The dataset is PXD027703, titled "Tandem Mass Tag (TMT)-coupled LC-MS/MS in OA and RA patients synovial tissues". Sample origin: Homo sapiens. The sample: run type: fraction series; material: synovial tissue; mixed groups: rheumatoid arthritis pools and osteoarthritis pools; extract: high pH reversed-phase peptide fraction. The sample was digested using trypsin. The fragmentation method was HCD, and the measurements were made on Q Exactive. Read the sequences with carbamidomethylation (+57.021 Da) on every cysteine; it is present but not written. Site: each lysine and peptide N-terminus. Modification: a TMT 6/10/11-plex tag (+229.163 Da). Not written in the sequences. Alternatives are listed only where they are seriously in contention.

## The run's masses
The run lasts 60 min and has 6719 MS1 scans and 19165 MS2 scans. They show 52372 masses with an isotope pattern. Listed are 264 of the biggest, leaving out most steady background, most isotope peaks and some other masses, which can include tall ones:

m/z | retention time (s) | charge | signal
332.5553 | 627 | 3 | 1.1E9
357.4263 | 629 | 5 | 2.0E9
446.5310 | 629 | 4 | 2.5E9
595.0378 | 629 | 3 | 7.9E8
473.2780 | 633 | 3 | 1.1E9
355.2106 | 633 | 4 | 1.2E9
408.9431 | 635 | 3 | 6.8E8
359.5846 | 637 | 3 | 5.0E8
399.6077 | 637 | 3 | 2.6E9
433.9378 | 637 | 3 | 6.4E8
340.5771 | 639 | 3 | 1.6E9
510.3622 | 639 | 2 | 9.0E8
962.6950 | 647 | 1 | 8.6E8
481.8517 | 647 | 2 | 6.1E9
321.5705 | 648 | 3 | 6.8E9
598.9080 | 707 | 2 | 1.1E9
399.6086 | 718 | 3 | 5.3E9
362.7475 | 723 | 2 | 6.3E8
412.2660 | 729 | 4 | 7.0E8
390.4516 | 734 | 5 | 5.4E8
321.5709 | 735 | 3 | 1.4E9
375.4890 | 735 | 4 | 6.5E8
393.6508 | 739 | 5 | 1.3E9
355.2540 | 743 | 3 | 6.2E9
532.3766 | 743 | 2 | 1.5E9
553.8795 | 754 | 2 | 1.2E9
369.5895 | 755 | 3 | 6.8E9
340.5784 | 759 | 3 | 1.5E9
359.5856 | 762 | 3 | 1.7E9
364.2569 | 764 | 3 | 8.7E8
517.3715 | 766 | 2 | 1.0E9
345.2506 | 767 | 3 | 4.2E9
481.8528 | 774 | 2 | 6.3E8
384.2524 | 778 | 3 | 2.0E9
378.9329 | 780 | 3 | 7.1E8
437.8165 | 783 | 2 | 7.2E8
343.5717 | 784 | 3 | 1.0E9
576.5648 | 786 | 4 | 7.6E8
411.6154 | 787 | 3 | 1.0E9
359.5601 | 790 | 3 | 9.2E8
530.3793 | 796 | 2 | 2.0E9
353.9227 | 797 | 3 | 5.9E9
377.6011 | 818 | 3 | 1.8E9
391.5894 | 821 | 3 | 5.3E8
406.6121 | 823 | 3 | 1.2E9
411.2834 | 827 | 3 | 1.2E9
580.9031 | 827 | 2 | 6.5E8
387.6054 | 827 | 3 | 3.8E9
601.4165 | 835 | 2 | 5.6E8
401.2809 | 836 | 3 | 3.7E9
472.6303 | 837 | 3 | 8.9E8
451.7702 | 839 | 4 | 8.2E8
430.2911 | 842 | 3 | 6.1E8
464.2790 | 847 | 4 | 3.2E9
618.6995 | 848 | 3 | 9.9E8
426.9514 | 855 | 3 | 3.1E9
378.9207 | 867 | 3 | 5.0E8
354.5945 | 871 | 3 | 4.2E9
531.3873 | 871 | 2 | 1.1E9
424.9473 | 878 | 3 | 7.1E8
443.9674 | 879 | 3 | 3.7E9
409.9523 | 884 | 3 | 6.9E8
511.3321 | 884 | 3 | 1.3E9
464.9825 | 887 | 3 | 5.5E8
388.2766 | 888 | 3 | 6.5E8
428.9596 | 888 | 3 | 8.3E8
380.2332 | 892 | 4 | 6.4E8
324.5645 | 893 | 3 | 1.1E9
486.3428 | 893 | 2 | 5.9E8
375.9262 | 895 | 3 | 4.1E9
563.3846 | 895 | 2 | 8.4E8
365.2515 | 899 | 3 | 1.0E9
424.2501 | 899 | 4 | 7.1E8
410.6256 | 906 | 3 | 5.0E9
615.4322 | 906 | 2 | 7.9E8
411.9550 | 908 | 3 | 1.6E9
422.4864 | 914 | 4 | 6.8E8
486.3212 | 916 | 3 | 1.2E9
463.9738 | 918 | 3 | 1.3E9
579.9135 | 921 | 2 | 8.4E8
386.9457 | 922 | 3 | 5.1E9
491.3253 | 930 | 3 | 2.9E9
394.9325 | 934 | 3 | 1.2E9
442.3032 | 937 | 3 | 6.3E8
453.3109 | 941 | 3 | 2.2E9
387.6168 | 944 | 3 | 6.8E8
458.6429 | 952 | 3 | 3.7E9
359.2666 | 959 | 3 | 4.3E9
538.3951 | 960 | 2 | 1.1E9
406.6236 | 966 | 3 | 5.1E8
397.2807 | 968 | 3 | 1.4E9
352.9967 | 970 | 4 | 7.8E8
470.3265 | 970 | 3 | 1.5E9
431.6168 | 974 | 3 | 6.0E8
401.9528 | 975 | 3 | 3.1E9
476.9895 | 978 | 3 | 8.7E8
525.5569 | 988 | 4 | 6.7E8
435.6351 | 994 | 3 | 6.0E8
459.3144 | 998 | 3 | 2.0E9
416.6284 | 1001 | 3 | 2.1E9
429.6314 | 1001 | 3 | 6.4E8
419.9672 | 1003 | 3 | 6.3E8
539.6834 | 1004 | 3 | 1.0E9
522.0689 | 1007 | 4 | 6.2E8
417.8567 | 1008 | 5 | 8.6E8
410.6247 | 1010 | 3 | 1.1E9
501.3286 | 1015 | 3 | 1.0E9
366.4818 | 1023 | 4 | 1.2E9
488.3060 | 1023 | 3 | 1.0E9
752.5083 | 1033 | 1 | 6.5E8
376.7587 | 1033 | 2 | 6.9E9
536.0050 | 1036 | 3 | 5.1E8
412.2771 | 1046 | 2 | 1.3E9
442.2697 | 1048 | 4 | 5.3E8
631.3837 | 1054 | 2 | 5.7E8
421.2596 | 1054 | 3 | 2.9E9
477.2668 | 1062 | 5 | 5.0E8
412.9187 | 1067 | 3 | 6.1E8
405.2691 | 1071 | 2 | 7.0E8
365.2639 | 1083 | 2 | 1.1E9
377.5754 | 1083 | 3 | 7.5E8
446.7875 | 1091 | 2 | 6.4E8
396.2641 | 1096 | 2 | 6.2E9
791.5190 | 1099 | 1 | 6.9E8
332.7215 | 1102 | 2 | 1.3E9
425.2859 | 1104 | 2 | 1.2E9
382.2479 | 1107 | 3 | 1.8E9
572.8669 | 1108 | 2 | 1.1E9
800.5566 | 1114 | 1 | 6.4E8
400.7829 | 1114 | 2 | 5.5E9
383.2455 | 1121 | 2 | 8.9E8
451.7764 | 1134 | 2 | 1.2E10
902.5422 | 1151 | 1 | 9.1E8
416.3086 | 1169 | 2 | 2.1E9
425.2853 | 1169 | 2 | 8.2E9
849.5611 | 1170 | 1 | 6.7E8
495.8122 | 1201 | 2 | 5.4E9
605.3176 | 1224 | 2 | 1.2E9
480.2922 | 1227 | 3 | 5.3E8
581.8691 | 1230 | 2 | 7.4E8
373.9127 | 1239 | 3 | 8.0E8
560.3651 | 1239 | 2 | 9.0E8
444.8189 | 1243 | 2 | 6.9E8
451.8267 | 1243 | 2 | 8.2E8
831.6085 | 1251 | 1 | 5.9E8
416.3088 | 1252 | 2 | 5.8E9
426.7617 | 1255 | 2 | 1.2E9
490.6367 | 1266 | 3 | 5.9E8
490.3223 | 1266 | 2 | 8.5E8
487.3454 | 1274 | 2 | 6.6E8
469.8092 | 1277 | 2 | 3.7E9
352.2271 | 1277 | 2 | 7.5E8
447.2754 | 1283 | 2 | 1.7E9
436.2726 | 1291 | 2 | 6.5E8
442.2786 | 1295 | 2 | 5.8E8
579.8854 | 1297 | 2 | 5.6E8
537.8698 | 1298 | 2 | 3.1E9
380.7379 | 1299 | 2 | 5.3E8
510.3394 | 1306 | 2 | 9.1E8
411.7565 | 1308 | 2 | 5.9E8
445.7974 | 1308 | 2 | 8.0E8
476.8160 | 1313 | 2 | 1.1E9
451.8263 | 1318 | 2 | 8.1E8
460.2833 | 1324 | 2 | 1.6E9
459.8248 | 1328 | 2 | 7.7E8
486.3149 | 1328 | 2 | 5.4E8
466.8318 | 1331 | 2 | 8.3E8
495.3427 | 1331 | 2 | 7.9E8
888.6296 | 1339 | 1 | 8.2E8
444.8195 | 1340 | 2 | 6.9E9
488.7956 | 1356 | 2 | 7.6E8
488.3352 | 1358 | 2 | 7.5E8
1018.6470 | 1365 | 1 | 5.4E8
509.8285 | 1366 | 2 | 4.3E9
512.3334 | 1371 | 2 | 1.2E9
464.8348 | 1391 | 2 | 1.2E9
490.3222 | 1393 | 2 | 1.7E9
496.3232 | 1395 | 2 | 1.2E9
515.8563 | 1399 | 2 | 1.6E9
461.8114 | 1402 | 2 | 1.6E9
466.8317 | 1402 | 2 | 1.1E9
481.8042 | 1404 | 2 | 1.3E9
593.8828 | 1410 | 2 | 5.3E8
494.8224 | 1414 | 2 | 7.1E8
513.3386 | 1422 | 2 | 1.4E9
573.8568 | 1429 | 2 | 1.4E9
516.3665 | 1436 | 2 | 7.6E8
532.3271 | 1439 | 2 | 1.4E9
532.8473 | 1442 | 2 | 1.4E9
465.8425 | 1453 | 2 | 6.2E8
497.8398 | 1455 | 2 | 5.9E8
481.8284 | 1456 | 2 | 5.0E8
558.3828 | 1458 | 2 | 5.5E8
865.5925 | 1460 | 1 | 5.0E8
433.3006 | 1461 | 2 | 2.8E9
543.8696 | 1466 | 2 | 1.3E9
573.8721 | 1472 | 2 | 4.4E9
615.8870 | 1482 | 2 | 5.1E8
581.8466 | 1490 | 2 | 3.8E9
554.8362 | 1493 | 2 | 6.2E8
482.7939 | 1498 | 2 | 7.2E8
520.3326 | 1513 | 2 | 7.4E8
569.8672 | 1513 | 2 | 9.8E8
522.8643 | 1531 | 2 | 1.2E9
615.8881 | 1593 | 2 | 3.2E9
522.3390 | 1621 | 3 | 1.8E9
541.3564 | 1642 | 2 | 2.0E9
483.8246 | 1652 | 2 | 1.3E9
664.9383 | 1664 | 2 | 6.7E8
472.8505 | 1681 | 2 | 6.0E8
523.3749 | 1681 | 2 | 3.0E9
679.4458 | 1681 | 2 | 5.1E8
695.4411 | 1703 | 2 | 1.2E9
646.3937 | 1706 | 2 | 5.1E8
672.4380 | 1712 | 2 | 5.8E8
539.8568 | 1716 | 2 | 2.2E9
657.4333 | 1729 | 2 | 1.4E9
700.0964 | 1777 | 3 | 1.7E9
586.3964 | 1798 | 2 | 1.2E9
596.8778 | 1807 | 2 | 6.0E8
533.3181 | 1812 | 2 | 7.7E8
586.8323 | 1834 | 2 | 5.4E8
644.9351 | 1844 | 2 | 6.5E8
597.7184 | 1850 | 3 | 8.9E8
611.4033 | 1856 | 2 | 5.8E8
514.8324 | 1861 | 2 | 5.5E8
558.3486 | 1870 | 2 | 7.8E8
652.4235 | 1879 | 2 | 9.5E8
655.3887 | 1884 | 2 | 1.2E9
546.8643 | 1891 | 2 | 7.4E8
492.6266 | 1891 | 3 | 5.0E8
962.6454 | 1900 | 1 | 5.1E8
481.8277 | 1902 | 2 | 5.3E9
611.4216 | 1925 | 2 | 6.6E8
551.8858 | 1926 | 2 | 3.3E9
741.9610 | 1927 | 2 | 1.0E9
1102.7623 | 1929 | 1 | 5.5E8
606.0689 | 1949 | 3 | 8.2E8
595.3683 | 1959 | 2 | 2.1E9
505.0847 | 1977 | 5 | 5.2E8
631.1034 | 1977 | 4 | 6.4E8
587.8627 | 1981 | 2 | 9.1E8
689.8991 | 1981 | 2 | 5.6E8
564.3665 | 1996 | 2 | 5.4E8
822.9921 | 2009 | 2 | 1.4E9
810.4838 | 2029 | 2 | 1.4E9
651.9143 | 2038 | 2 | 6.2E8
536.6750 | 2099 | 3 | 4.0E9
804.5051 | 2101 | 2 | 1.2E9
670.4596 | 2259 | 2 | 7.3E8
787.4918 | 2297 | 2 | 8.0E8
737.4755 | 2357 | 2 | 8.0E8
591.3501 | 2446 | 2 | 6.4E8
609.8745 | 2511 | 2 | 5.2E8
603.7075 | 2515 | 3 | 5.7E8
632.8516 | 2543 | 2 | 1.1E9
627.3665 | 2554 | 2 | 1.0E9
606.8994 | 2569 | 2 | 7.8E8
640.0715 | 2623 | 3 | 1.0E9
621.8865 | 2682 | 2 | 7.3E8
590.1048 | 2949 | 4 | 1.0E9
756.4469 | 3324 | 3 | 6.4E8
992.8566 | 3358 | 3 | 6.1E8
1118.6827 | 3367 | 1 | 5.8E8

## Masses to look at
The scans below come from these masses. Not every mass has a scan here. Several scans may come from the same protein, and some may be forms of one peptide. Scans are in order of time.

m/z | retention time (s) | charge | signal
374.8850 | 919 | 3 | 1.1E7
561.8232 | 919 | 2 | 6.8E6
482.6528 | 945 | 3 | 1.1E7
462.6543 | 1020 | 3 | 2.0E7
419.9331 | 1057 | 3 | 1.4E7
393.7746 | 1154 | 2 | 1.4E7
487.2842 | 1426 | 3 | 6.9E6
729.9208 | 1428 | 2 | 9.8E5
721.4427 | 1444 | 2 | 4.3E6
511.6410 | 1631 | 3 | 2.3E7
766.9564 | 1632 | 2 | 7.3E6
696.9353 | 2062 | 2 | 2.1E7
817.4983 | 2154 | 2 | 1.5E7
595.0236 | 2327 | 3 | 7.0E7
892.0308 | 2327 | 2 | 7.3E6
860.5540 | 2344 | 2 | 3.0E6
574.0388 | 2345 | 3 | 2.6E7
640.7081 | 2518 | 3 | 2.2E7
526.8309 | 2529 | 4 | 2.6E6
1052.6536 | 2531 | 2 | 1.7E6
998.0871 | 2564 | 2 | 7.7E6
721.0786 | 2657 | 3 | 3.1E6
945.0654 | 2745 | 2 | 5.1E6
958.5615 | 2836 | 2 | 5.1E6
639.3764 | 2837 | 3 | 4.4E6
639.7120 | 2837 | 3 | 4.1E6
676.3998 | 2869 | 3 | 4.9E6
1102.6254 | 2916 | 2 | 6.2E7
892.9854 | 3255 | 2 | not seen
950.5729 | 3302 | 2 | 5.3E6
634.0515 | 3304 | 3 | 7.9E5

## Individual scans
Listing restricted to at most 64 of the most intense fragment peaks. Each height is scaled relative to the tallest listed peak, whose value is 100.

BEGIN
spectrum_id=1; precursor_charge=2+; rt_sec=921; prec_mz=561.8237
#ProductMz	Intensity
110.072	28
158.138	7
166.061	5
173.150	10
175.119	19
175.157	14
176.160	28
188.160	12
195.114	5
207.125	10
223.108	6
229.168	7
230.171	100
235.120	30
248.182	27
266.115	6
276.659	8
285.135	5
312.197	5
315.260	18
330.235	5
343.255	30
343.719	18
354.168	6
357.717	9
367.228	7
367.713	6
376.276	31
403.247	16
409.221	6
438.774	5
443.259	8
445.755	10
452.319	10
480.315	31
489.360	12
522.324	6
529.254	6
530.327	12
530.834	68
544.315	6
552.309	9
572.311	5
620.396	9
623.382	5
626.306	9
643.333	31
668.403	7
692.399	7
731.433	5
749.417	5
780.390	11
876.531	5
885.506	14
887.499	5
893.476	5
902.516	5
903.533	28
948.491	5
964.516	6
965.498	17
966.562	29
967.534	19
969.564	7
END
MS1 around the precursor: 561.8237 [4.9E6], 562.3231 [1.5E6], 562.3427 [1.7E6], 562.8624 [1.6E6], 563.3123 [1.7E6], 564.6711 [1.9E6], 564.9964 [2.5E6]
Best candidate: LHPHFSR
Estimated confidence: 95%
Fragment assignments: 230.171 is cleaved tag | 643.333 is y5+ | 480.315 is b2+ | 343.255 is b1+ | 110.072 is imm. H | 175.119 is y1+ | 315.260 is a1+ | 780.390 is y6+ | 452.319 is a2+ | 626.306 is y5-NH3+ | 357.717 is b4++ | 409.221 is y3+ | 529.254 is y4-NH3+

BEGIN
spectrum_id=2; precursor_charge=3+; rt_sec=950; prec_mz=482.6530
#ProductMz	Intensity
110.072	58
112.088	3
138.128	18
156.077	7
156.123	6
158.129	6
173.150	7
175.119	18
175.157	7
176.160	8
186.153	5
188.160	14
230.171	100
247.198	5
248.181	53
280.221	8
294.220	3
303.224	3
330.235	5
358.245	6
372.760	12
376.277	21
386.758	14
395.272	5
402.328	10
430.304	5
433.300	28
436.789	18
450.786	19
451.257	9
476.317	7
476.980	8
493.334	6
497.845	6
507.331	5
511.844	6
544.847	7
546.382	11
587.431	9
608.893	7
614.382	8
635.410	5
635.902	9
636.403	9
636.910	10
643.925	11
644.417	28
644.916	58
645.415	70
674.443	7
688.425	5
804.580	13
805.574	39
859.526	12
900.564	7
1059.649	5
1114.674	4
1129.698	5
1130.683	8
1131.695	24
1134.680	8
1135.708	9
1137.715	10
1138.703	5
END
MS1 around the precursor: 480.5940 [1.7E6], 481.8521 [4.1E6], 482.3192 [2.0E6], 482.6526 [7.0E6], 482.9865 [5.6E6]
Best candidate: KQNALGK
Estimated confidence: 90%
Fragment assignments: 230.171 is cleaved tag | 433.300 is y2+ | 376.277 is y1+ | 450.786 is b4++ | 859.526 is y6+ | 546.382 is y3+ | 587.431 is b1+ | 476.980 is parent-NH3+++ | 900.564 is b4+ | 358.245 is b2++ | 507.331 is b5++ | 294.220 is b1++

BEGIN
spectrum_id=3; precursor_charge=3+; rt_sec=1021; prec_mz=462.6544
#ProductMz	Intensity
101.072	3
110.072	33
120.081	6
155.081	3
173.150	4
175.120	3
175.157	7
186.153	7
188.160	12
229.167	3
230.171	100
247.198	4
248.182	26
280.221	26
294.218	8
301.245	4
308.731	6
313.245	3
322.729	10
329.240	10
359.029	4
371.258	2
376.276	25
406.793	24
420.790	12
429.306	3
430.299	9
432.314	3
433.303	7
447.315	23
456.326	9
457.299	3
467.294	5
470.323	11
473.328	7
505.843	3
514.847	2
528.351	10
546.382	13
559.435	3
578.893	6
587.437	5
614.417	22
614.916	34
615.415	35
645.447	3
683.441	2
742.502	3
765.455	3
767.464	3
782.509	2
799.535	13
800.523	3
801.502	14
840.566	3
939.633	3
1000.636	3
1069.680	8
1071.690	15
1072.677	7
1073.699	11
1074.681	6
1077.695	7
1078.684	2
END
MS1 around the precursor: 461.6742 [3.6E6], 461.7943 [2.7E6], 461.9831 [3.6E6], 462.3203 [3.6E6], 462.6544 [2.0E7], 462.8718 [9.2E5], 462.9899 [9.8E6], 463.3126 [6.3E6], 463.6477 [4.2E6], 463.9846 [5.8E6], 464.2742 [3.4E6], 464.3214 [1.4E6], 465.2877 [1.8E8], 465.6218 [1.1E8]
Best candidate: KGPVVAK
Estimated confidence: 99%
Fragment assignments: 230.171 is cleaved tag | 376.276 is y1+ | 447.315 is y2+ | 799.535 is y6+ | 546.382 is y3+ | 420.790 is b4++ | 470.323 is b5++ | 322.729 is b2++ | 294.218 is b1++ | 587.437 is b1+ | 840.566 is b4+ | 559.435 is a1+ | 939.633 is b5+ | 742.502 is y5+ | 505.843 is b6++ | 429.306 is y2-H2O+ | 645.447 is y4+ | 371.258 is b3++ | 782.509 is y6-NH3+

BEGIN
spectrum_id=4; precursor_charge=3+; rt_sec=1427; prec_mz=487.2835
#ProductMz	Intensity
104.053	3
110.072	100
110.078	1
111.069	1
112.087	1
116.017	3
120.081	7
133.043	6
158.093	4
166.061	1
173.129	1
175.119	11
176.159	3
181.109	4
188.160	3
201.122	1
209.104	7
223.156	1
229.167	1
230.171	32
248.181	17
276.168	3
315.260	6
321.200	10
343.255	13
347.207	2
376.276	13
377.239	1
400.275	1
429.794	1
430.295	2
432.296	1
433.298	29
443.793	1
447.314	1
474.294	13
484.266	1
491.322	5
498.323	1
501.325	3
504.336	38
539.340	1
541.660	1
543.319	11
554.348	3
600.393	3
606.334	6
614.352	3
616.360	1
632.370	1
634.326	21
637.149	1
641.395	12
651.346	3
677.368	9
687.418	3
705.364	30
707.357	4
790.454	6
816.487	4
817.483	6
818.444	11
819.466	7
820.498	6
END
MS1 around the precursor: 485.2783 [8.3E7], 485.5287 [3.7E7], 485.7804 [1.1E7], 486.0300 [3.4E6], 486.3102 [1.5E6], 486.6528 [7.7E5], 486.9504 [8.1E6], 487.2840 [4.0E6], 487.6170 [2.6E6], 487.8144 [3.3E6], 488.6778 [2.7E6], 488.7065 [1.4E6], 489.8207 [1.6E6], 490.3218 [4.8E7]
Best candidate: IMCAIHAGK via the M+1 peak
Estimated confidence: 99%
Fragment assignments: 110.072 is imm. H | 504.336 is y3+ | 230.171 is cleaved tag | 705.364 is b4+ | 433.298 is y2+ | 634.326 is b3+ | 376.276 is y1+ | 474.294 is b2+ | 343.255 is b1+ | 641.395 is y4+ | 818.444 is b5+ | 321.200 is y4++ | 677.368 is a4+ | 209.104 is int HA | 133.043 is imm. C(cam) | 315.260 is a1+ | 790.454 is a5+ | 606.334 is a3+ | 181.109 is int HA-CO | 104.053 is imm. M

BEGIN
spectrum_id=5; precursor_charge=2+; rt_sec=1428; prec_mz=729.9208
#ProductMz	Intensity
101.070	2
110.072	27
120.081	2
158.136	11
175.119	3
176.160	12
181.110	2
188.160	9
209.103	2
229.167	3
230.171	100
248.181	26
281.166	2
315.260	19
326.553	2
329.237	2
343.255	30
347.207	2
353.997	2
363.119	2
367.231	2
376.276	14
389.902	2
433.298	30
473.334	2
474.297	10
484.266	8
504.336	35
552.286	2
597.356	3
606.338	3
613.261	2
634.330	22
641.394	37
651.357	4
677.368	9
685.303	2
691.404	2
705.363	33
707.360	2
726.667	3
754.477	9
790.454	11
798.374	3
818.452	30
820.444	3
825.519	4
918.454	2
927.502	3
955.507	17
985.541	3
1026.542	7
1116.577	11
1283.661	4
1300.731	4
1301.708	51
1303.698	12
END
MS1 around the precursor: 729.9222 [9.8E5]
Best candidate: IMCAIHAGK
Estimated confidence: 99%
Fragment assignments: 230.171 is cleaved tag | 641.394 is y4+ | 504.336 is y3+ | 705.363 is b4+ | 343.255 is b1+ | 433.298 is y2+ | 818.452 is b5+ | 110.072 is imm. H | 634.330 is b3+ | 315.260 is a1+ | 955.507 is b6+ | 376.276 is y1+ | 790.454 is a5+ | 1116.577 is y8+ | 474.297 is b2+ | 677.368 is a4+ | 754.477 is y5+ | 1026.542 is b7+ | 825.519 is y6+ | 606.338 is a3+ | 985.541 is y7+ | 209.103 is int HA | 363.119 is int MCA | 181.110 is int HA-CO

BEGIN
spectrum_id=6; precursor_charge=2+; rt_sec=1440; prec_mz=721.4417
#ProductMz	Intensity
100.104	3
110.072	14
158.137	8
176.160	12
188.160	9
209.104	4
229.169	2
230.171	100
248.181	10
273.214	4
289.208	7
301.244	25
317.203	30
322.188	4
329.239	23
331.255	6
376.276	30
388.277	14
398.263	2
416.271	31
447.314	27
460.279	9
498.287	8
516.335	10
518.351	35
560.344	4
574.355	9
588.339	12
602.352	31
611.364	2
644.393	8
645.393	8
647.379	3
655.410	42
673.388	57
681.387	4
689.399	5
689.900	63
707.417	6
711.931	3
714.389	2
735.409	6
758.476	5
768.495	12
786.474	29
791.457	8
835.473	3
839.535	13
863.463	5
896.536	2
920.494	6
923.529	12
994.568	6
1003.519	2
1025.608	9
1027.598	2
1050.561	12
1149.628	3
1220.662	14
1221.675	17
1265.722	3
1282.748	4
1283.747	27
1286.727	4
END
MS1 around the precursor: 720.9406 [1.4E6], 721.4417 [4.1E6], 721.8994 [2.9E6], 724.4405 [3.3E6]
Best candidate: SVWAIHAAK via the M+1 peak
Estimated confidence: 99%
Fragment assignments: 230.171 is cleaved tag | 673.388 is b4+ | 655.410 is y4+ | 518.351 is y3+ | 602.352 is b3+ | 416.271 is b2+ | 376.276 is y1+ | 317.203 is b1+ | 786.474 is b5+ | 447.314 is y2+ | 388.277 is a2+ | 110.072 is imm. H | 839.535 is y6+ | 923.529 is b6+ | 768.495 is y5+ | 1025.608 is y7+ | 574.355 is a3+ | 645.393 is a4+ | 289.208 is a1+ | 994.568 is b7+ | 758.476 is a5+ | 322.188 is int AIH | 209.104 is int HA | 711.931 is parent-H2O++ | 398.263 is b2-H2O+

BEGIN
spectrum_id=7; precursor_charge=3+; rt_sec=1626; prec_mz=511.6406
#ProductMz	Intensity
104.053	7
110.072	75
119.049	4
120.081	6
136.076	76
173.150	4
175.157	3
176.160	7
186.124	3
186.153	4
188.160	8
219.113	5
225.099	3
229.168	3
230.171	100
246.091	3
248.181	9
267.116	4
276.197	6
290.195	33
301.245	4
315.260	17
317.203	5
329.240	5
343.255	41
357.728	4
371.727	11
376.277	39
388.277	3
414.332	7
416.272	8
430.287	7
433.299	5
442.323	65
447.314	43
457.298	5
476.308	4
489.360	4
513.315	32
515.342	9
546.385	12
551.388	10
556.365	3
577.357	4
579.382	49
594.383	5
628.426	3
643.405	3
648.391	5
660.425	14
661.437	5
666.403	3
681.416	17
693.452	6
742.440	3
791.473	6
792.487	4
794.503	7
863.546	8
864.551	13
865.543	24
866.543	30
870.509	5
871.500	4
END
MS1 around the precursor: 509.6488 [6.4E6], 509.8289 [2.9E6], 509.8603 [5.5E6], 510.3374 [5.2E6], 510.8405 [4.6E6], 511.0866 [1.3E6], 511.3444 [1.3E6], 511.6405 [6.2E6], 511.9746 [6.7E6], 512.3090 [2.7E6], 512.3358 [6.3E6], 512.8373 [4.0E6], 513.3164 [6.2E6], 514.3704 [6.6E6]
Best candidate: LVHYMNVAK
Estimated confidence: 99%
Fragment assignments: 230.171 is cleaved tag | 136.076 is imm. Y | 110.072 is imm. H | 442.323 is b2+ | 579.382 is b3+ | 447.314 is y2+ | 343.255 is b1+ | 376.277 is y1+ | 290.195 is b3++ | 315.260 is a1+ | 660.425 is y4+ | 546.385 is y3+ | 371.727 is b4++ | 551.388 is a3+ | 414.332 is a2+ | 430.287 is y2-NH3+ | 104.053 is imm. M | 791.473 is y5+ | 643.405 is y4-NH3+ | 246.091 is int MN | 742.440 is b4+

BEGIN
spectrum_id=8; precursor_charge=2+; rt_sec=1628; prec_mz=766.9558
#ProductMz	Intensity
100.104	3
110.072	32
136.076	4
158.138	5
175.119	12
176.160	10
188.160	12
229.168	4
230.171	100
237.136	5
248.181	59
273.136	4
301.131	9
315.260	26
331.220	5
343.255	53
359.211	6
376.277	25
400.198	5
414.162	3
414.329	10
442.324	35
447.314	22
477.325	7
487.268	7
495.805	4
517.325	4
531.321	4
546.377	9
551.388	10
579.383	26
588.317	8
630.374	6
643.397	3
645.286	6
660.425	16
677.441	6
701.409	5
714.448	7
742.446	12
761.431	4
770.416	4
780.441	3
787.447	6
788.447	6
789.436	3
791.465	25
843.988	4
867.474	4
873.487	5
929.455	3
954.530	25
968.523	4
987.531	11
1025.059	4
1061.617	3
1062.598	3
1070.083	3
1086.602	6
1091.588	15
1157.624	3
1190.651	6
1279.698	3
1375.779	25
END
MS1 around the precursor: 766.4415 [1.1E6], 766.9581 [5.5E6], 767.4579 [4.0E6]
Same neutral mass as scan 7, in a different charge state and at about the same time. Recurring here: that scan's b2+, b3+, b4+, y1+, y2+, y3+, y4+ and y5+.
Best candidate: LVHYMNVAK
Estimated confidence: 99%
Fragment assignments: 230.171 is cleaved tag | 343.255 is b1+ | 442.324 is b2+ | 110.072 is imm. H | 579.383 is b3+ | 315.260 is a1+ | 376.277 is y1+ | 791.465 is y5+ | 954.530 is y6+ | 447.314 is y2+ | 660.425 is y4+ | 1091.588 is y7+ | 742.446 is b4+ | 987.531 is b6+ | 414.329 is a2+ | 551.388 is a3+ | 301.131 is int HY | 546.377 is y3+ | 714.448 is a4+ | 1190.651 is y8+ | 1086.602 is b7+ | 873.487 is b5+ | 237.136 is int VH | 400.198 is int VHY | 273.136 is int HY-CO | 136.076 is imm. Y | 643.397 is y4-NH3+

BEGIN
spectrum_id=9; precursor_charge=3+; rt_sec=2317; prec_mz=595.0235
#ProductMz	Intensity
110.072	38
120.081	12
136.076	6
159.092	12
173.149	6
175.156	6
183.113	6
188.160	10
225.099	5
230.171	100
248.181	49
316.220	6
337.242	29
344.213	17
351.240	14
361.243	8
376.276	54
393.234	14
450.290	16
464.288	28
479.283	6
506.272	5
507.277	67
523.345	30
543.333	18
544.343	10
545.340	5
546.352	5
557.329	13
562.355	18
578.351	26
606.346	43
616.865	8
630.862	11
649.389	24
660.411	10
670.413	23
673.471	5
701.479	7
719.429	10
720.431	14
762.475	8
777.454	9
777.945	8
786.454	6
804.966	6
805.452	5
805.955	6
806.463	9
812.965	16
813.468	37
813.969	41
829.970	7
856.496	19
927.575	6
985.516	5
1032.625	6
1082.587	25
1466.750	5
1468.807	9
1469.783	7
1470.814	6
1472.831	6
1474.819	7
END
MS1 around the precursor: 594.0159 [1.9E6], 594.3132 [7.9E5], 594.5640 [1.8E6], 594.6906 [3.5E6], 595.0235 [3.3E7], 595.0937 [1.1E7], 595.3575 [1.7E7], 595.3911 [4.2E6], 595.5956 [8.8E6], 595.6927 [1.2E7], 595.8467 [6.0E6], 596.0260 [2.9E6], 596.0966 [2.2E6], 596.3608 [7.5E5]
Best candidate: NKPEWFFK
Estimated confidence: 99%
Fragment assignments: 230.171 is cleaved tag | 376.276 is y1+ | 523.345 is y2+ | 464.288 is b4++ | 1082.587 is y6+ | 670.413 is y3+ | 856.496 is y4+ | 344.213 is b1+ | 351.240 is b2++ | 720.431 is y7++ | 557.329 is b5++ | 120.081 is imm. F | 159.092 is imm. W | 630.862 is b6++ | 701.479 is b2+ | 316.220 is a1+ | 927.575 is b4+ | 673.471 is a2+

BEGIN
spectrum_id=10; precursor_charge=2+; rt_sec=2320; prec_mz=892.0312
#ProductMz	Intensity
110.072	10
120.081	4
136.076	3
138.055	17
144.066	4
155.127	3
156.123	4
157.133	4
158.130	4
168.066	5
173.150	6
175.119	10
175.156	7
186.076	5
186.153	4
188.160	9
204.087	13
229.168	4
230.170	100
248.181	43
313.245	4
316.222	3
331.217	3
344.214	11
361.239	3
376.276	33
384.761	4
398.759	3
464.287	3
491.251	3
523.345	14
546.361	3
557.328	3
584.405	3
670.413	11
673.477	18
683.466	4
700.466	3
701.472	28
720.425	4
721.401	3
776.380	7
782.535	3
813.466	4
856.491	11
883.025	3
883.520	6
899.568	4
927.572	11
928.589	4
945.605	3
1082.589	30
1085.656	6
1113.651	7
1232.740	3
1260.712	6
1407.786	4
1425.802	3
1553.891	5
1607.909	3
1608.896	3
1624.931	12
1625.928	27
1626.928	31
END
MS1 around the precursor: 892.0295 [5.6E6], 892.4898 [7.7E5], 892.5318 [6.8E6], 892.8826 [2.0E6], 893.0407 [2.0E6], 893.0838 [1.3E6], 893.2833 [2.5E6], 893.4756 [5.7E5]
Same neutral mass as scan 9, in a different charge state and at about the same time. Shared peaks include scan 9's b4++, b5++, y1+, y2+, y3+, y4+, y6+ and y7++.
Best candidate: NKPEWFFK
Estimated confidence: 99%
Fragment assignments: 230.170 is cleaved tag | 376.276 is y1+ | 1082.589 is y6+ | 701.472 is b2+ | 673.477 is a2+ | 523.345 is y2+ | 670.413 is y3+ | 856.491 is y4+ | 344.214 is b1+ | 927.572 is b4+ | 1113.651 is b5+ | 1260.712 is b6+ | 1085.656 is a5+ | 883.520 is parent-NH3++ | 120.081 is imm. F | 1407.786 is b7+ | 899.568 is a4+ | 720.425 is y7++ | 683.466 is b2-H2O+ | 883.025 is parent-H2O++ | 464.287 is b4++ | 557.328 is b5++ | 316.222 is a1+

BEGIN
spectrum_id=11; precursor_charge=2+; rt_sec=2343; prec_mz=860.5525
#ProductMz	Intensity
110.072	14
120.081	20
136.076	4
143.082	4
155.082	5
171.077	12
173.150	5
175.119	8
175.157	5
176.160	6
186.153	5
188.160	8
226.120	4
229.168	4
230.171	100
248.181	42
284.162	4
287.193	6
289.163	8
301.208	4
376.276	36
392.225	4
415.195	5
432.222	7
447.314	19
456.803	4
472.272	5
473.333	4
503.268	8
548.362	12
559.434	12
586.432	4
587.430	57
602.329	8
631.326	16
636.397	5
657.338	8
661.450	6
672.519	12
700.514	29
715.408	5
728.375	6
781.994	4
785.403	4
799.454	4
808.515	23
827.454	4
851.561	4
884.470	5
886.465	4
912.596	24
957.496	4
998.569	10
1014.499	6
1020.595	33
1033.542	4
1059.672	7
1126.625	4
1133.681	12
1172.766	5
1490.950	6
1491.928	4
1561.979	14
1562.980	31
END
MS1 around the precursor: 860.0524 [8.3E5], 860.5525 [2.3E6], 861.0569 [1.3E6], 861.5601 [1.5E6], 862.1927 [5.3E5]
Best candidate: KLPDFLTAK
Estimated confidence: 99%
Fragment assignments: 230.171 is cleaved tag | 587.430 is b1+ | 376.276 is y1+ | 1020.595 is y7+ | 700.514 is b2+ | 912.596 is b4+ | 808.515 is y5+ | 120.081 is imm. F | 447.314 is y2+ | 1133.681 is y8+ | 548.362 is y3+ | 672.519 is a2+ | 559.434 is a1+ | 1059.672 is b5+ | 661.450 is y4+ | 456.803 is b4++

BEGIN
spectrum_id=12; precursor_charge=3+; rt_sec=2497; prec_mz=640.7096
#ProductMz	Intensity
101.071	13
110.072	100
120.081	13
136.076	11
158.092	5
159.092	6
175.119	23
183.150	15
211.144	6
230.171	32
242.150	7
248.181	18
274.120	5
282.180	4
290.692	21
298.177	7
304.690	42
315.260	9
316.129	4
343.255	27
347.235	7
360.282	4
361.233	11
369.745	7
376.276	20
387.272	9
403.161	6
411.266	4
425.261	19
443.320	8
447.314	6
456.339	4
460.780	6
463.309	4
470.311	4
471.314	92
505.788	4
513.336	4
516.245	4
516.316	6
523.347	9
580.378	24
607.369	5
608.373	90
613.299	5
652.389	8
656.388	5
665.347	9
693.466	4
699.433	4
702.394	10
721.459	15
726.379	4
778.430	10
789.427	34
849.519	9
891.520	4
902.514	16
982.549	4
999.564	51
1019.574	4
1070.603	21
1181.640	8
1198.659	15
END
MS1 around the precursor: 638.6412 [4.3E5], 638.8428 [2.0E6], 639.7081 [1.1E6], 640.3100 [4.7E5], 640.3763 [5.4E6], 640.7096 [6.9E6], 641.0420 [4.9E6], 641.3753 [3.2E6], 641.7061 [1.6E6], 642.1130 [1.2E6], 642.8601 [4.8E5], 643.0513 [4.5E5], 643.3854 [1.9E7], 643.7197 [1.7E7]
Best candidate: LQHIQAPLSWELVR via the M+1 peak
Estimated confidence: 90%
Fragment assignments: 110.072 is imm. H | 471.314 is b2+ | 608.373 is b3+ | 999.564 is y8+ | 304.690 is b3++ | 789.427 is y6+ | 230.171 is cleaved tag | 343.255 is b1+ | 580.378 is a3+ | 175.119 is y1+ | 1070.603 is y9+ | 425.261 is b5++ | 902.514 is y7+ | 721.459 is b4+ | 183.150 is int PL-CO | 1198.659 is y10+ | 101.071 is imm. Q | 361.233 is b4++ | 702.394 is y5+ | 849.519 is b5+ | 387.272 is y3+ | 315.260 is a1+ | 1181.640 is y10-NH3+ | 443.320 is a2+ | 298.177 is int PLS | 242.150 is int IQ | 211.144 is int PL | 460.780 is b6++ | 403.161 is int SWE | 516.316 is y4+ | 159.092 is imm. W | 274.120 is int SW | 158.092 is y1-NH3+ | 613.299 is int PLSWE | 282.180 is int APL | 726.379 is int PLSWEL | 516.245 is int LSWE | 693.466 is a4+ | 316.129 is int WE

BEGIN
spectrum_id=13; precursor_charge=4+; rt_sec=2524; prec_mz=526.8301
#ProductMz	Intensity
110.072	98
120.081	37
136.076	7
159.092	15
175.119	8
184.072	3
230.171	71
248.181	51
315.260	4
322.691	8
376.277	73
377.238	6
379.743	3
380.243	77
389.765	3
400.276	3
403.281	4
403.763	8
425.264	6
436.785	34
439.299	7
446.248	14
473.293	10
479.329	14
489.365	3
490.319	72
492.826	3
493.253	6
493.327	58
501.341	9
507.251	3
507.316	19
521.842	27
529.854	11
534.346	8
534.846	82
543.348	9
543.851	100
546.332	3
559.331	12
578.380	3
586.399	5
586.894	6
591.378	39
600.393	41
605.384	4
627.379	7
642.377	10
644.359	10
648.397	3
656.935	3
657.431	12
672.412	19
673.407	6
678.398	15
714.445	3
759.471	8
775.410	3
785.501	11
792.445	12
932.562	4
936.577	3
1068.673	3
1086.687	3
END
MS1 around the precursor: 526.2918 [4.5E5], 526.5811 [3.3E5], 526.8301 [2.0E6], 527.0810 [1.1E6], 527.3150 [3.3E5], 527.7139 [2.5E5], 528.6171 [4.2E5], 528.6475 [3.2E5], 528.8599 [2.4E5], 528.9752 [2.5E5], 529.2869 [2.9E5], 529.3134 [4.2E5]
Best candidate: KGDILTLLNSTNK
Estimated confidence: 99%
Fragment assignments: 543.851 is b6++ | 534.846 is b6-H2O++ | 380.243 is b3++ | 376.277 is y1+ | 490.319 is y2+ | 230.171 is cleaved tag | 493.327 is b5++ | 600.393 is b7++ | 436.785 is b4++ | 678.398 is y4+ | 792.445 is y5+ | 473.293 is y2-NH3+ | 759.471 is b3+ | 1086.687 is b6+ | 656.935 is b8++ | 1068.673 is b6-H2O+ | 775.410 is y5-NH3+

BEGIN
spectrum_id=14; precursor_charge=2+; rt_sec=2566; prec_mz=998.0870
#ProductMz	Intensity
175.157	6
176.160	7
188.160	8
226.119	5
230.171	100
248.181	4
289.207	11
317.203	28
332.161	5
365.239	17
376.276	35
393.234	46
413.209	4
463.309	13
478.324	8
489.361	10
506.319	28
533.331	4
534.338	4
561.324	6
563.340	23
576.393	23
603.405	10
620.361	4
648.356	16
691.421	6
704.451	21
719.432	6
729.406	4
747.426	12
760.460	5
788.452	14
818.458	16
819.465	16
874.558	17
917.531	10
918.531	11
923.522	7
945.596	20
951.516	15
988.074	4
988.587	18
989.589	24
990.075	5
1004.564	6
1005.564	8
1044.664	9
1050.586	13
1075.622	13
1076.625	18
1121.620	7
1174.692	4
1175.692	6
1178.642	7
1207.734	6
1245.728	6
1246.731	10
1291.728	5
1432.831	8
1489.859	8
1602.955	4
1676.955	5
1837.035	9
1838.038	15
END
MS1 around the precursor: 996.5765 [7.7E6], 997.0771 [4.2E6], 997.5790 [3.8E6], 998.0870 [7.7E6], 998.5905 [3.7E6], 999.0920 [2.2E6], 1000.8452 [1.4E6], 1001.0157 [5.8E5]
Best candidate: YLGPQYVAGITNLK
Estimated confidence: 99%
Fragment assignments: 230.171 is cleaved tag | 393.234 is b1+ | 376.276 is y1+ | 506.319 is b2+ | 563.340 is b3+ | 704.451 is y4+ | 945.596 is y7+ | 874.558 is y6+ | 365.239 is a1+ | 951.516 is b6+ | 788.452 is b5+ | 1050.586 is b7+ | 603.405 is y3+ | 489.361 is y2+ | 1044.664 is y8+ | 478.324 is a2+ | 1432.831 is y11+ | 1489.859 is y12+ | 923.522 is a6+ | 1178.642 is b9+ | 1121.620 is b8+ | 1207.734 is y9+ | 760.460 is a5+ | 226.119 is int PQ | 1291.728 is b10+ | 1602.955 is y13+

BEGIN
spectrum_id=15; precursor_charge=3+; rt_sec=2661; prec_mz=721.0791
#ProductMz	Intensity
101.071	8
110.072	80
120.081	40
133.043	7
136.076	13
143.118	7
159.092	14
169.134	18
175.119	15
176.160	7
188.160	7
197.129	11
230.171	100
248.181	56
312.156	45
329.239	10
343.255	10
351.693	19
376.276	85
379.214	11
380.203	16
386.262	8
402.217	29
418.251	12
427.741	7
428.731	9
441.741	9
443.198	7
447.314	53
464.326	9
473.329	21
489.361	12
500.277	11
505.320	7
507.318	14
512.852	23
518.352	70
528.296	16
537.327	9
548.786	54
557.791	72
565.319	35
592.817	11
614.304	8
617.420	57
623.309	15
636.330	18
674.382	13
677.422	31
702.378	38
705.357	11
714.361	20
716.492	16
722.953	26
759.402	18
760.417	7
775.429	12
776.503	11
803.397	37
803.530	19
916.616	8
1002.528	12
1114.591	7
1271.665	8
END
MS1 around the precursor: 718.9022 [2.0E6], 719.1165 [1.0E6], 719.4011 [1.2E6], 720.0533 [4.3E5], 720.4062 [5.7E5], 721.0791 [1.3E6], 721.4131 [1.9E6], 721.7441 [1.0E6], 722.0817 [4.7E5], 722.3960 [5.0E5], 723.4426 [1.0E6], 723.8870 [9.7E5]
Best candidate: TSFHTPVDMLSVVAAK
Estimated confidence: 99%
Fragment assignments: 230.171 is cleaved tag | 376.276 is y1+ | 110.072 is imm. H | 557.791 is b8++ | 518.352 is y3+ | 617.420 is y4+ | 548.786 is b8-H2O++ | 447.314 is y2+ | 312.156 is int PVD | 120.081 is imm. F | 702.378 is b4+ | 565.319 is b3+ | 402.217 is b5++ | 714.361 is b11-H2O++ | 351.693 is b4++ | 169.134 is int PV-CO | 716.492 is y5+ | 623.309 is b9++ | 674.382 is a4+ | 418.251 is b2+ | 197.129 is int PV | 500.277 is b7++ | 537.327 is a3+ | 441.741 is b6-H2O++ | 614.304 is b9-H2O++ | 443.198 is int PVDM

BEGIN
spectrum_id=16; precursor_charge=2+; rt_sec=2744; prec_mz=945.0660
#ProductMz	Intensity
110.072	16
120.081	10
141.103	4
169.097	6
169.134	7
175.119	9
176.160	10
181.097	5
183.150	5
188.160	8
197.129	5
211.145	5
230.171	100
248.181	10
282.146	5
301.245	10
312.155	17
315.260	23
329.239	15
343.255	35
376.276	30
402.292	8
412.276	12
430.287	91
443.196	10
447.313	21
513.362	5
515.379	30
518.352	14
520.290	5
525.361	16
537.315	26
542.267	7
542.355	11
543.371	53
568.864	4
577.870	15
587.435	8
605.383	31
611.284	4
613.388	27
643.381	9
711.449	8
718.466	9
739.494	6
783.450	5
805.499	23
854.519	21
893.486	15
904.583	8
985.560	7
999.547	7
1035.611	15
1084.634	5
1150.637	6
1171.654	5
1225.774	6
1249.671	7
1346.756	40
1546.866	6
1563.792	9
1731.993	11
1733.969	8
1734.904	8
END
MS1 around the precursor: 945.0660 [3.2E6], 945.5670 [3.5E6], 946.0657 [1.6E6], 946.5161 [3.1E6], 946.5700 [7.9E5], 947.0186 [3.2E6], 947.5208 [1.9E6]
Best candidate: ISIPVDMVSISAAK
Estimated confidence: 99%
Fragment assignments: 230.171 is cleaved tag | 430.287 is b2+ | 543.371 is b3+ | 1346.756 is y11+ | 343.255 is b1+ | 605.383 is y4+ | 515.379 is a3+ | 376.276 is y1+ | 315.260 is a1+ | 805.499 is y6+ | 854.519 is b6+ | 447.313 is y2+ | 312.155 is int PVD | 525.361 is b3-H2O+ | 1035.611 is y8+ | 518.352 is y3+ | 412.276 is b2-H2O+ | 443.196 is int PVDM | 718.466 is y5+ | 402.292 is a2+ | 985.560 is b7+ | 169.134 is int PV-CO | 542.267 is int PVDMV | 1150.637 is y9+ | 1546.866 is y13+ | 739.494 is b5+ | 183.150 is int IP-CO | 1084.634 is b8+ | 197.129 is int PV | 1171.654 is b9+ | 211.145 is int IP

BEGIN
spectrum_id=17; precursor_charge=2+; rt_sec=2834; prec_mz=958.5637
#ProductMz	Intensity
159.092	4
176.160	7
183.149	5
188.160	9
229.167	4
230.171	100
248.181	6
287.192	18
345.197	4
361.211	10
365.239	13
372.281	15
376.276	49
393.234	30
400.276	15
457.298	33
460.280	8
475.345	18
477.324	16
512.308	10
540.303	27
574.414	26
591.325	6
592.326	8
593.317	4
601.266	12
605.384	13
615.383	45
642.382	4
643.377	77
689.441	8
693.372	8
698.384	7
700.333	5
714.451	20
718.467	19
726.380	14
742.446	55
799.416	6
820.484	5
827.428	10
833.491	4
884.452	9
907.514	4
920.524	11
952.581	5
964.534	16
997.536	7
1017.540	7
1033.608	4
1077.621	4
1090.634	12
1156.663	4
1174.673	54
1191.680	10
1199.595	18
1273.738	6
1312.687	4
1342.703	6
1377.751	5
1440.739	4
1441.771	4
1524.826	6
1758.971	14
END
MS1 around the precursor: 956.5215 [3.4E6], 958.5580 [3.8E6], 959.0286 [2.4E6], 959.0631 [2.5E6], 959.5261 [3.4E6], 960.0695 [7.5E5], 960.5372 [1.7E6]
Best candidate: GIGWVPIGSMDVVK
Estimated confidence: 99%
Fragment assignments: 230.171 is cleaved tag | 643.377 is b4+ | 742.446 is b5+ | 1174.673 is y9+ | 376.276 is y1+ | 615.383 is a4+ | 457.298 is b3+ | 574.414 is y3+ | 714.451 is a5+ | 475.345 is y2+ | 287.192 is b1+ | 964.534 is y7+ | 372.281 is a2+ | 400.276 is b2+ | 601.266 is int PIGSMD | 689.441 is y4+ | 1342.703 is b11+ | 1273.738 is y10+ | 952.581 is b7+ | 820.484 is y5+ | 1077.621 is y8+ | 907.514 is y6+ | 1441.771 is b12+ | 1156.663 is y9-H2O+ | 159.092 is imm. W

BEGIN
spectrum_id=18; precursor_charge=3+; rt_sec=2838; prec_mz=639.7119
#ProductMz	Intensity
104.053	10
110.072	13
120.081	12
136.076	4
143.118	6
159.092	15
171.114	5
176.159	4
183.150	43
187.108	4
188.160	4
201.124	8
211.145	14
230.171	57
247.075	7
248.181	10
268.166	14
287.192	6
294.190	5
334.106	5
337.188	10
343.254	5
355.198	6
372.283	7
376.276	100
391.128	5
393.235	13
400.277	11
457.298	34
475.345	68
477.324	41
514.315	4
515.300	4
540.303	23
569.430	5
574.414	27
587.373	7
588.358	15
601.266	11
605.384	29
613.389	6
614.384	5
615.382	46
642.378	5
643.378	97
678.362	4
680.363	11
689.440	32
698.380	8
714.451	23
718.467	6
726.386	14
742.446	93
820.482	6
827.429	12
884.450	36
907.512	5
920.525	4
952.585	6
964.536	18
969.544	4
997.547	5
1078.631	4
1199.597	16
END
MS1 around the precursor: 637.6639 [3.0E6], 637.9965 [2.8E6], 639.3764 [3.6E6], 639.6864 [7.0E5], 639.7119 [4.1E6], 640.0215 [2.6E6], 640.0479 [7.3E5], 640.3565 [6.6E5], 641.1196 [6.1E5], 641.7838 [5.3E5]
Best candidate: GIGWVPIGSMDVVK via the M+1 peak
Estimated confidence: 99%
Fragment assignments: 376.276 is y1+ | 643.378 is b4+ | 742.446 is b5+ | 475.345 is y2+ | 230.171 is cleaved tag | 615.382 is a4+ | 183.150 is int PI-CO | 457.298 is b3+ | 689.440 is y4+ | 574.414 is y3+ | 714.451 is a5+ | 964.536 is y7+ | 159.092 is imm. W | 268.166 is int PIG | 211.145 is int PI | 601.266 is int PIGSMD | 400.277 is b2+ | 104.053 is imm. M | 372.283 is a2+ | 247.075 is int MD | 355.198 is int PIGS | 287.192 is b1+ | 820.482 is y5+ | 952.585 is b7+ | 143.118 is int IG-CO | 907.512 is y6+ | 334.106 is int SMD | 391.128 is int GSMD | 171.114 is int IG | 1078.631 is b9-H2O+

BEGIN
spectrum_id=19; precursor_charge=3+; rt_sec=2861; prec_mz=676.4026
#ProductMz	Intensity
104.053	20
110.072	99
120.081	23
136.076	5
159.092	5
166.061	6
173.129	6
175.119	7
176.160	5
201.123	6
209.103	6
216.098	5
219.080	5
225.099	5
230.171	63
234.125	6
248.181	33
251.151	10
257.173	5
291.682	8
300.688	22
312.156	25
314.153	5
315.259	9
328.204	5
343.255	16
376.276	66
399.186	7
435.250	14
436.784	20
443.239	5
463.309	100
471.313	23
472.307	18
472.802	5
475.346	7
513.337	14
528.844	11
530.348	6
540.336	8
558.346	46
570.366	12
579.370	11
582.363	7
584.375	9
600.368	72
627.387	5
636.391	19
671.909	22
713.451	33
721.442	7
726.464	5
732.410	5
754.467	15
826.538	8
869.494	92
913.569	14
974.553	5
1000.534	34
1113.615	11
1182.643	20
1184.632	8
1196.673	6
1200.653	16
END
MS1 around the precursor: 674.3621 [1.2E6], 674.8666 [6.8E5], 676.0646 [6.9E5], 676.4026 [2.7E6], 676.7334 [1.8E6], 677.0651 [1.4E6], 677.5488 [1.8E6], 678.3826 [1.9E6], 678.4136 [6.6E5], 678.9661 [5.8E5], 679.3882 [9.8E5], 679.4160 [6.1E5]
Best candidate: IQSPVDMLSILHSK via the M+1 peak
Estimated confidence: 99%
Fragment assignments: 463.309 is y2+ | 110.072 is imm. H | 869.494 is b6+ | 600.368 is y3+ | 376.276 is y1+ | 230.171 is cleaved tag | 558.346 is b3+ | 1000.534 is b7+ | 713.451 is y4+ | 312.156 is int PVD | 471.313 is b2+ | 300.688 is y3++ | 104.053 is imm. M | 1182.643 is b9-H2O+ | 1200.653 is b9+ | 343.255 is b1+ | 754.467 is b5+ | 913.569 is y6+ | 1113.615 is b8+ | 251.151 is int LH | 315.259 is a1+ | 291.682 is y3-H2O++ | 826.538 is y5+ | 540.336 is b3-H2O+ | 582.363 is y3-H2O+ | 399.186 is int SPVD | 530.348 is a3+ | 173.129 is int LS-CO | 201.123 is int LS | 225.099 is int HS | 216.098 is int QS

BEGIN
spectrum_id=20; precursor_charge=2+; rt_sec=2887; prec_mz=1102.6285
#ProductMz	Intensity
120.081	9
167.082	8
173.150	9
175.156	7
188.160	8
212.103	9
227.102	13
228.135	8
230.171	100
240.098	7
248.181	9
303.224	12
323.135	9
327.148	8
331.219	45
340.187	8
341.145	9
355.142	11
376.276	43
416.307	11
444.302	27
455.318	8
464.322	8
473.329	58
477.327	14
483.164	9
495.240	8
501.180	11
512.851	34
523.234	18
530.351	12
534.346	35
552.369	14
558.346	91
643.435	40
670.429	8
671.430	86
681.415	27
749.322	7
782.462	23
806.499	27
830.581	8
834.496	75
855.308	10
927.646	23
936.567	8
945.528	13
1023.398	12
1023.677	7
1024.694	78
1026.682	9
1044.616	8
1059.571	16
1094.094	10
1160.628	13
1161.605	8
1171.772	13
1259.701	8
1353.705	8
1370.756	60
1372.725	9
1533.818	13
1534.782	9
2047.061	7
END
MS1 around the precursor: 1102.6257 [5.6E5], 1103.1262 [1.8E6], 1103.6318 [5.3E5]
Best candidate: TINLYPLTNYTFGTK
Estimated confidence: 99%
Fragment assignments: 230.171 is cleaved tag | 558.346 is b3+ | 671.430 is b4+ | 834.496 is b5+ | 1370.756 is y10+ | 331.219 is b1+ | 376.276 is y1+ | 643.435 is a4+ | 534.346 is y3+ | 681.415 is y4+ | 444.302 is b2+ | 806.499 is a5+ | 782.462 is y5+ | 1059.571 is y7+ | 477.327 is y2+ | 1533.818 is y11+ | 945.528 is y6+ | 1160.628 is y8+ | 303.224 is a1+ | 530.351 is a3+ | 416.307 is a2+ | 120.081 is imm. F | 228.135 is int IN

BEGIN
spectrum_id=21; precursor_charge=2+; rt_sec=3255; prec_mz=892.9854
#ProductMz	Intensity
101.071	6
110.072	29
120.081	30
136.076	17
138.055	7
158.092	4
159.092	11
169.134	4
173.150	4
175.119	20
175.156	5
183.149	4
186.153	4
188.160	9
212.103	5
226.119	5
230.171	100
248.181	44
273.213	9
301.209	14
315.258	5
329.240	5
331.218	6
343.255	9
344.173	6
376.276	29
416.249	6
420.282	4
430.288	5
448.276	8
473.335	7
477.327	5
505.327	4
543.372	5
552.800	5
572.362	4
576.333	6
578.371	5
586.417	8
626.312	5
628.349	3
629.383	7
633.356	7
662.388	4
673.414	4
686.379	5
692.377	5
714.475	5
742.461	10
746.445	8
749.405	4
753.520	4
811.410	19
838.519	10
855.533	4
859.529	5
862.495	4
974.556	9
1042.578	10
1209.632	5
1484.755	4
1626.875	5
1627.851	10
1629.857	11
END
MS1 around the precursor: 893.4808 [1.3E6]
Best candidate: AFQGLLDTYSVWR
Estimated confidence: 99%
Fragment assignments: 230.171 is cleaved tag | 120.081 is imm. F | 175.119 is y1+ | 811.410 is y6+ | 136.076 is imm. Y | 301.209 is b1+ | 159.092 is imm. W | 273.213 is a1+ | 974.556 is b7+ | 746.445 is b5+ | 448.276 is b2+ | 633.356 is b4+ | 101.071 is imm. Q | 576.333 is b3+ | 344.173 is y2-NH3+ | 1209.632 is y10+ | 859.529 is b6+ | 158.092 is y1-NH3+ | 420.282 is a2+ | 1484.755 is y12+

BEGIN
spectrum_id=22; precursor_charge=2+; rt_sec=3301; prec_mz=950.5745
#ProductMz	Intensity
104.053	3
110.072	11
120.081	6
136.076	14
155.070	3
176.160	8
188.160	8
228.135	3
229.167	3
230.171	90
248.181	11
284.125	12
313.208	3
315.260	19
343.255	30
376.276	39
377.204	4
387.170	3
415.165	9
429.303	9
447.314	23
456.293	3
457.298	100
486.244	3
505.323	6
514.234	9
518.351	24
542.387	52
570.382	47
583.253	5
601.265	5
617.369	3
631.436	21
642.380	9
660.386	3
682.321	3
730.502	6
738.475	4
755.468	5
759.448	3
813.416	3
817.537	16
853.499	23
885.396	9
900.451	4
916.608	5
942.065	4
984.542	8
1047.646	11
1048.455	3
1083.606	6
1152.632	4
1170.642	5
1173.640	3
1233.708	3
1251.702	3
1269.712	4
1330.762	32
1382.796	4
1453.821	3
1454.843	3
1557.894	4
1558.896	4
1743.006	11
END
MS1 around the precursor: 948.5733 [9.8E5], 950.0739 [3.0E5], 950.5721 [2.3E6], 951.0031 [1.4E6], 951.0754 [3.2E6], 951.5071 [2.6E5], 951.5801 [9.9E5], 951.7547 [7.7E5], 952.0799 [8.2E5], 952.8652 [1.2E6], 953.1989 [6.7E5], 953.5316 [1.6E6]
Best candidate: INIPADMVSVLAAK
Estimated confidence: 99%
Fragment assignments: 457.298 is b2+ | 230.171 is cleaved tag | 542.387 is a3+ | 570.382 is b3+ | 376.276 is y1+ | 1330.762 is y11+ | 343.255 is b1+ | 518.351 is y3+ | 447.314 is y2+ | 853.499 is b6+ | 631.436 is y4+ | 315.260 is a1+ | 817.537 is y6+ | 284.125 is int PAD | 1047.646 is y8+ | 429.303 is a2+ | 514.234 is int PADMV | 415.165 is int PADM | 984.542 is b7+ | 730.502 is y5+ | 1083.606 is b8+ | 916.608 is y7+ | 601.265 is int PADMVS | 1170.642 is b9+ | 1382.796 is b11+ | 942.065 is parent-NH3++ | 1269.712 is b10+ | 1558.896 is y13+ isotope | 1152.632 is b9-H2O+ | 1557.894 is y13+ | 738.475 is b5+ | 1453.821 is b12+ | 1251.702 is b10-H2O+ | 1233.708 is y10+ | 104.053 is imm. M | 228.135 is int NI

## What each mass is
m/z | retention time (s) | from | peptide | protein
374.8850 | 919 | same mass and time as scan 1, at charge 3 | LHPHFSR | HK1 (or a close relative)
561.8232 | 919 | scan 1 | LHPHFSR | HK1 (or a close relative)
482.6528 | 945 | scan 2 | KQNALGK | ARHGAP29
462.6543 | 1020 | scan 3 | KGPVVAK | YLPM1
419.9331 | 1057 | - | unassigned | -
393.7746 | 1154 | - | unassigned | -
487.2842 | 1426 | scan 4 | IMCAIHAGK via the M+1 peak | NEB
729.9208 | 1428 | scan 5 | IMCAIHAGK | NEB
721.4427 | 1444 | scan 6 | SVWAIHAAK via the M+1 peak | NEB
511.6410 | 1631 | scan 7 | LVHYMNVAK | NEB
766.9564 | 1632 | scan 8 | LVHYMNVAK | NEB
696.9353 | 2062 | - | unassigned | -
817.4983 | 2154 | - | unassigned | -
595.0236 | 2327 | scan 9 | NKPEWFFK | GSTO1
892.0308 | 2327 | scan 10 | NKPEWFFK | GSTO1
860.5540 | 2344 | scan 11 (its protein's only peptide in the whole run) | KLPDFLTAK | API5 (rests on one peptide)
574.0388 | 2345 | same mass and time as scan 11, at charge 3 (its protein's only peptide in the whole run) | KLPDFLTAK | API5 (rests on one peptide)
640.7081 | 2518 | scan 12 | LQHIQAPLSWELVR via the M+1 peak | TMT1A
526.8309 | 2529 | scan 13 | KGDILTLLNSTNK | SPTAN1
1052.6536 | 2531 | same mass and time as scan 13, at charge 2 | KGDILTLLNSTNK | SPTAN1
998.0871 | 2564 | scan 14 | YLGPQYVAGITNLK | LTF
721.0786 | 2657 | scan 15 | TSFHTPVDMLSVVAAK | NEB
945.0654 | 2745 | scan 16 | ISIPVDMVSISAAK | NEB
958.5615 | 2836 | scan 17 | GIGWVPIGSMDVVK | NEB
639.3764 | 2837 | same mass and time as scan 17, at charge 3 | GIGWVPIGSMDVVK | NEB
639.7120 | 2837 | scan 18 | GIGWVPIGSMDVVK via the M+1 peak | NEB
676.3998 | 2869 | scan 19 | IQSPVDMLSILHSK via the M+1 peak | NEB
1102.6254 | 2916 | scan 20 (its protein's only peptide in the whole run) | TINLYPLTNYTFGTK | NUDT21 (rests on one peptide)
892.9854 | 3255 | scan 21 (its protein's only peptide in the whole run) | AFQGLLDTYSVWR | NAPRT (rests on one peptide)
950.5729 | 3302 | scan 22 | INIPADMVSVLAAK | NEB
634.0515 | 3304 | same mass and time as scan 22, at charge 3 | INIPADMVSVLAAK | NEB

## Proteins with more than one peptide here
- Scans 4, 5, 6, 7, 8, 15, 16, 17, 18, 19 and 22: 8 peptides of Nebulin (NEB, P20929). These scans cover residues 1111-1119, 1867-1882, 3150-3163, 4032-4040, 4275-4283, 4544-4557, 5758-5771 and 6000-6013 of its 8525 residues.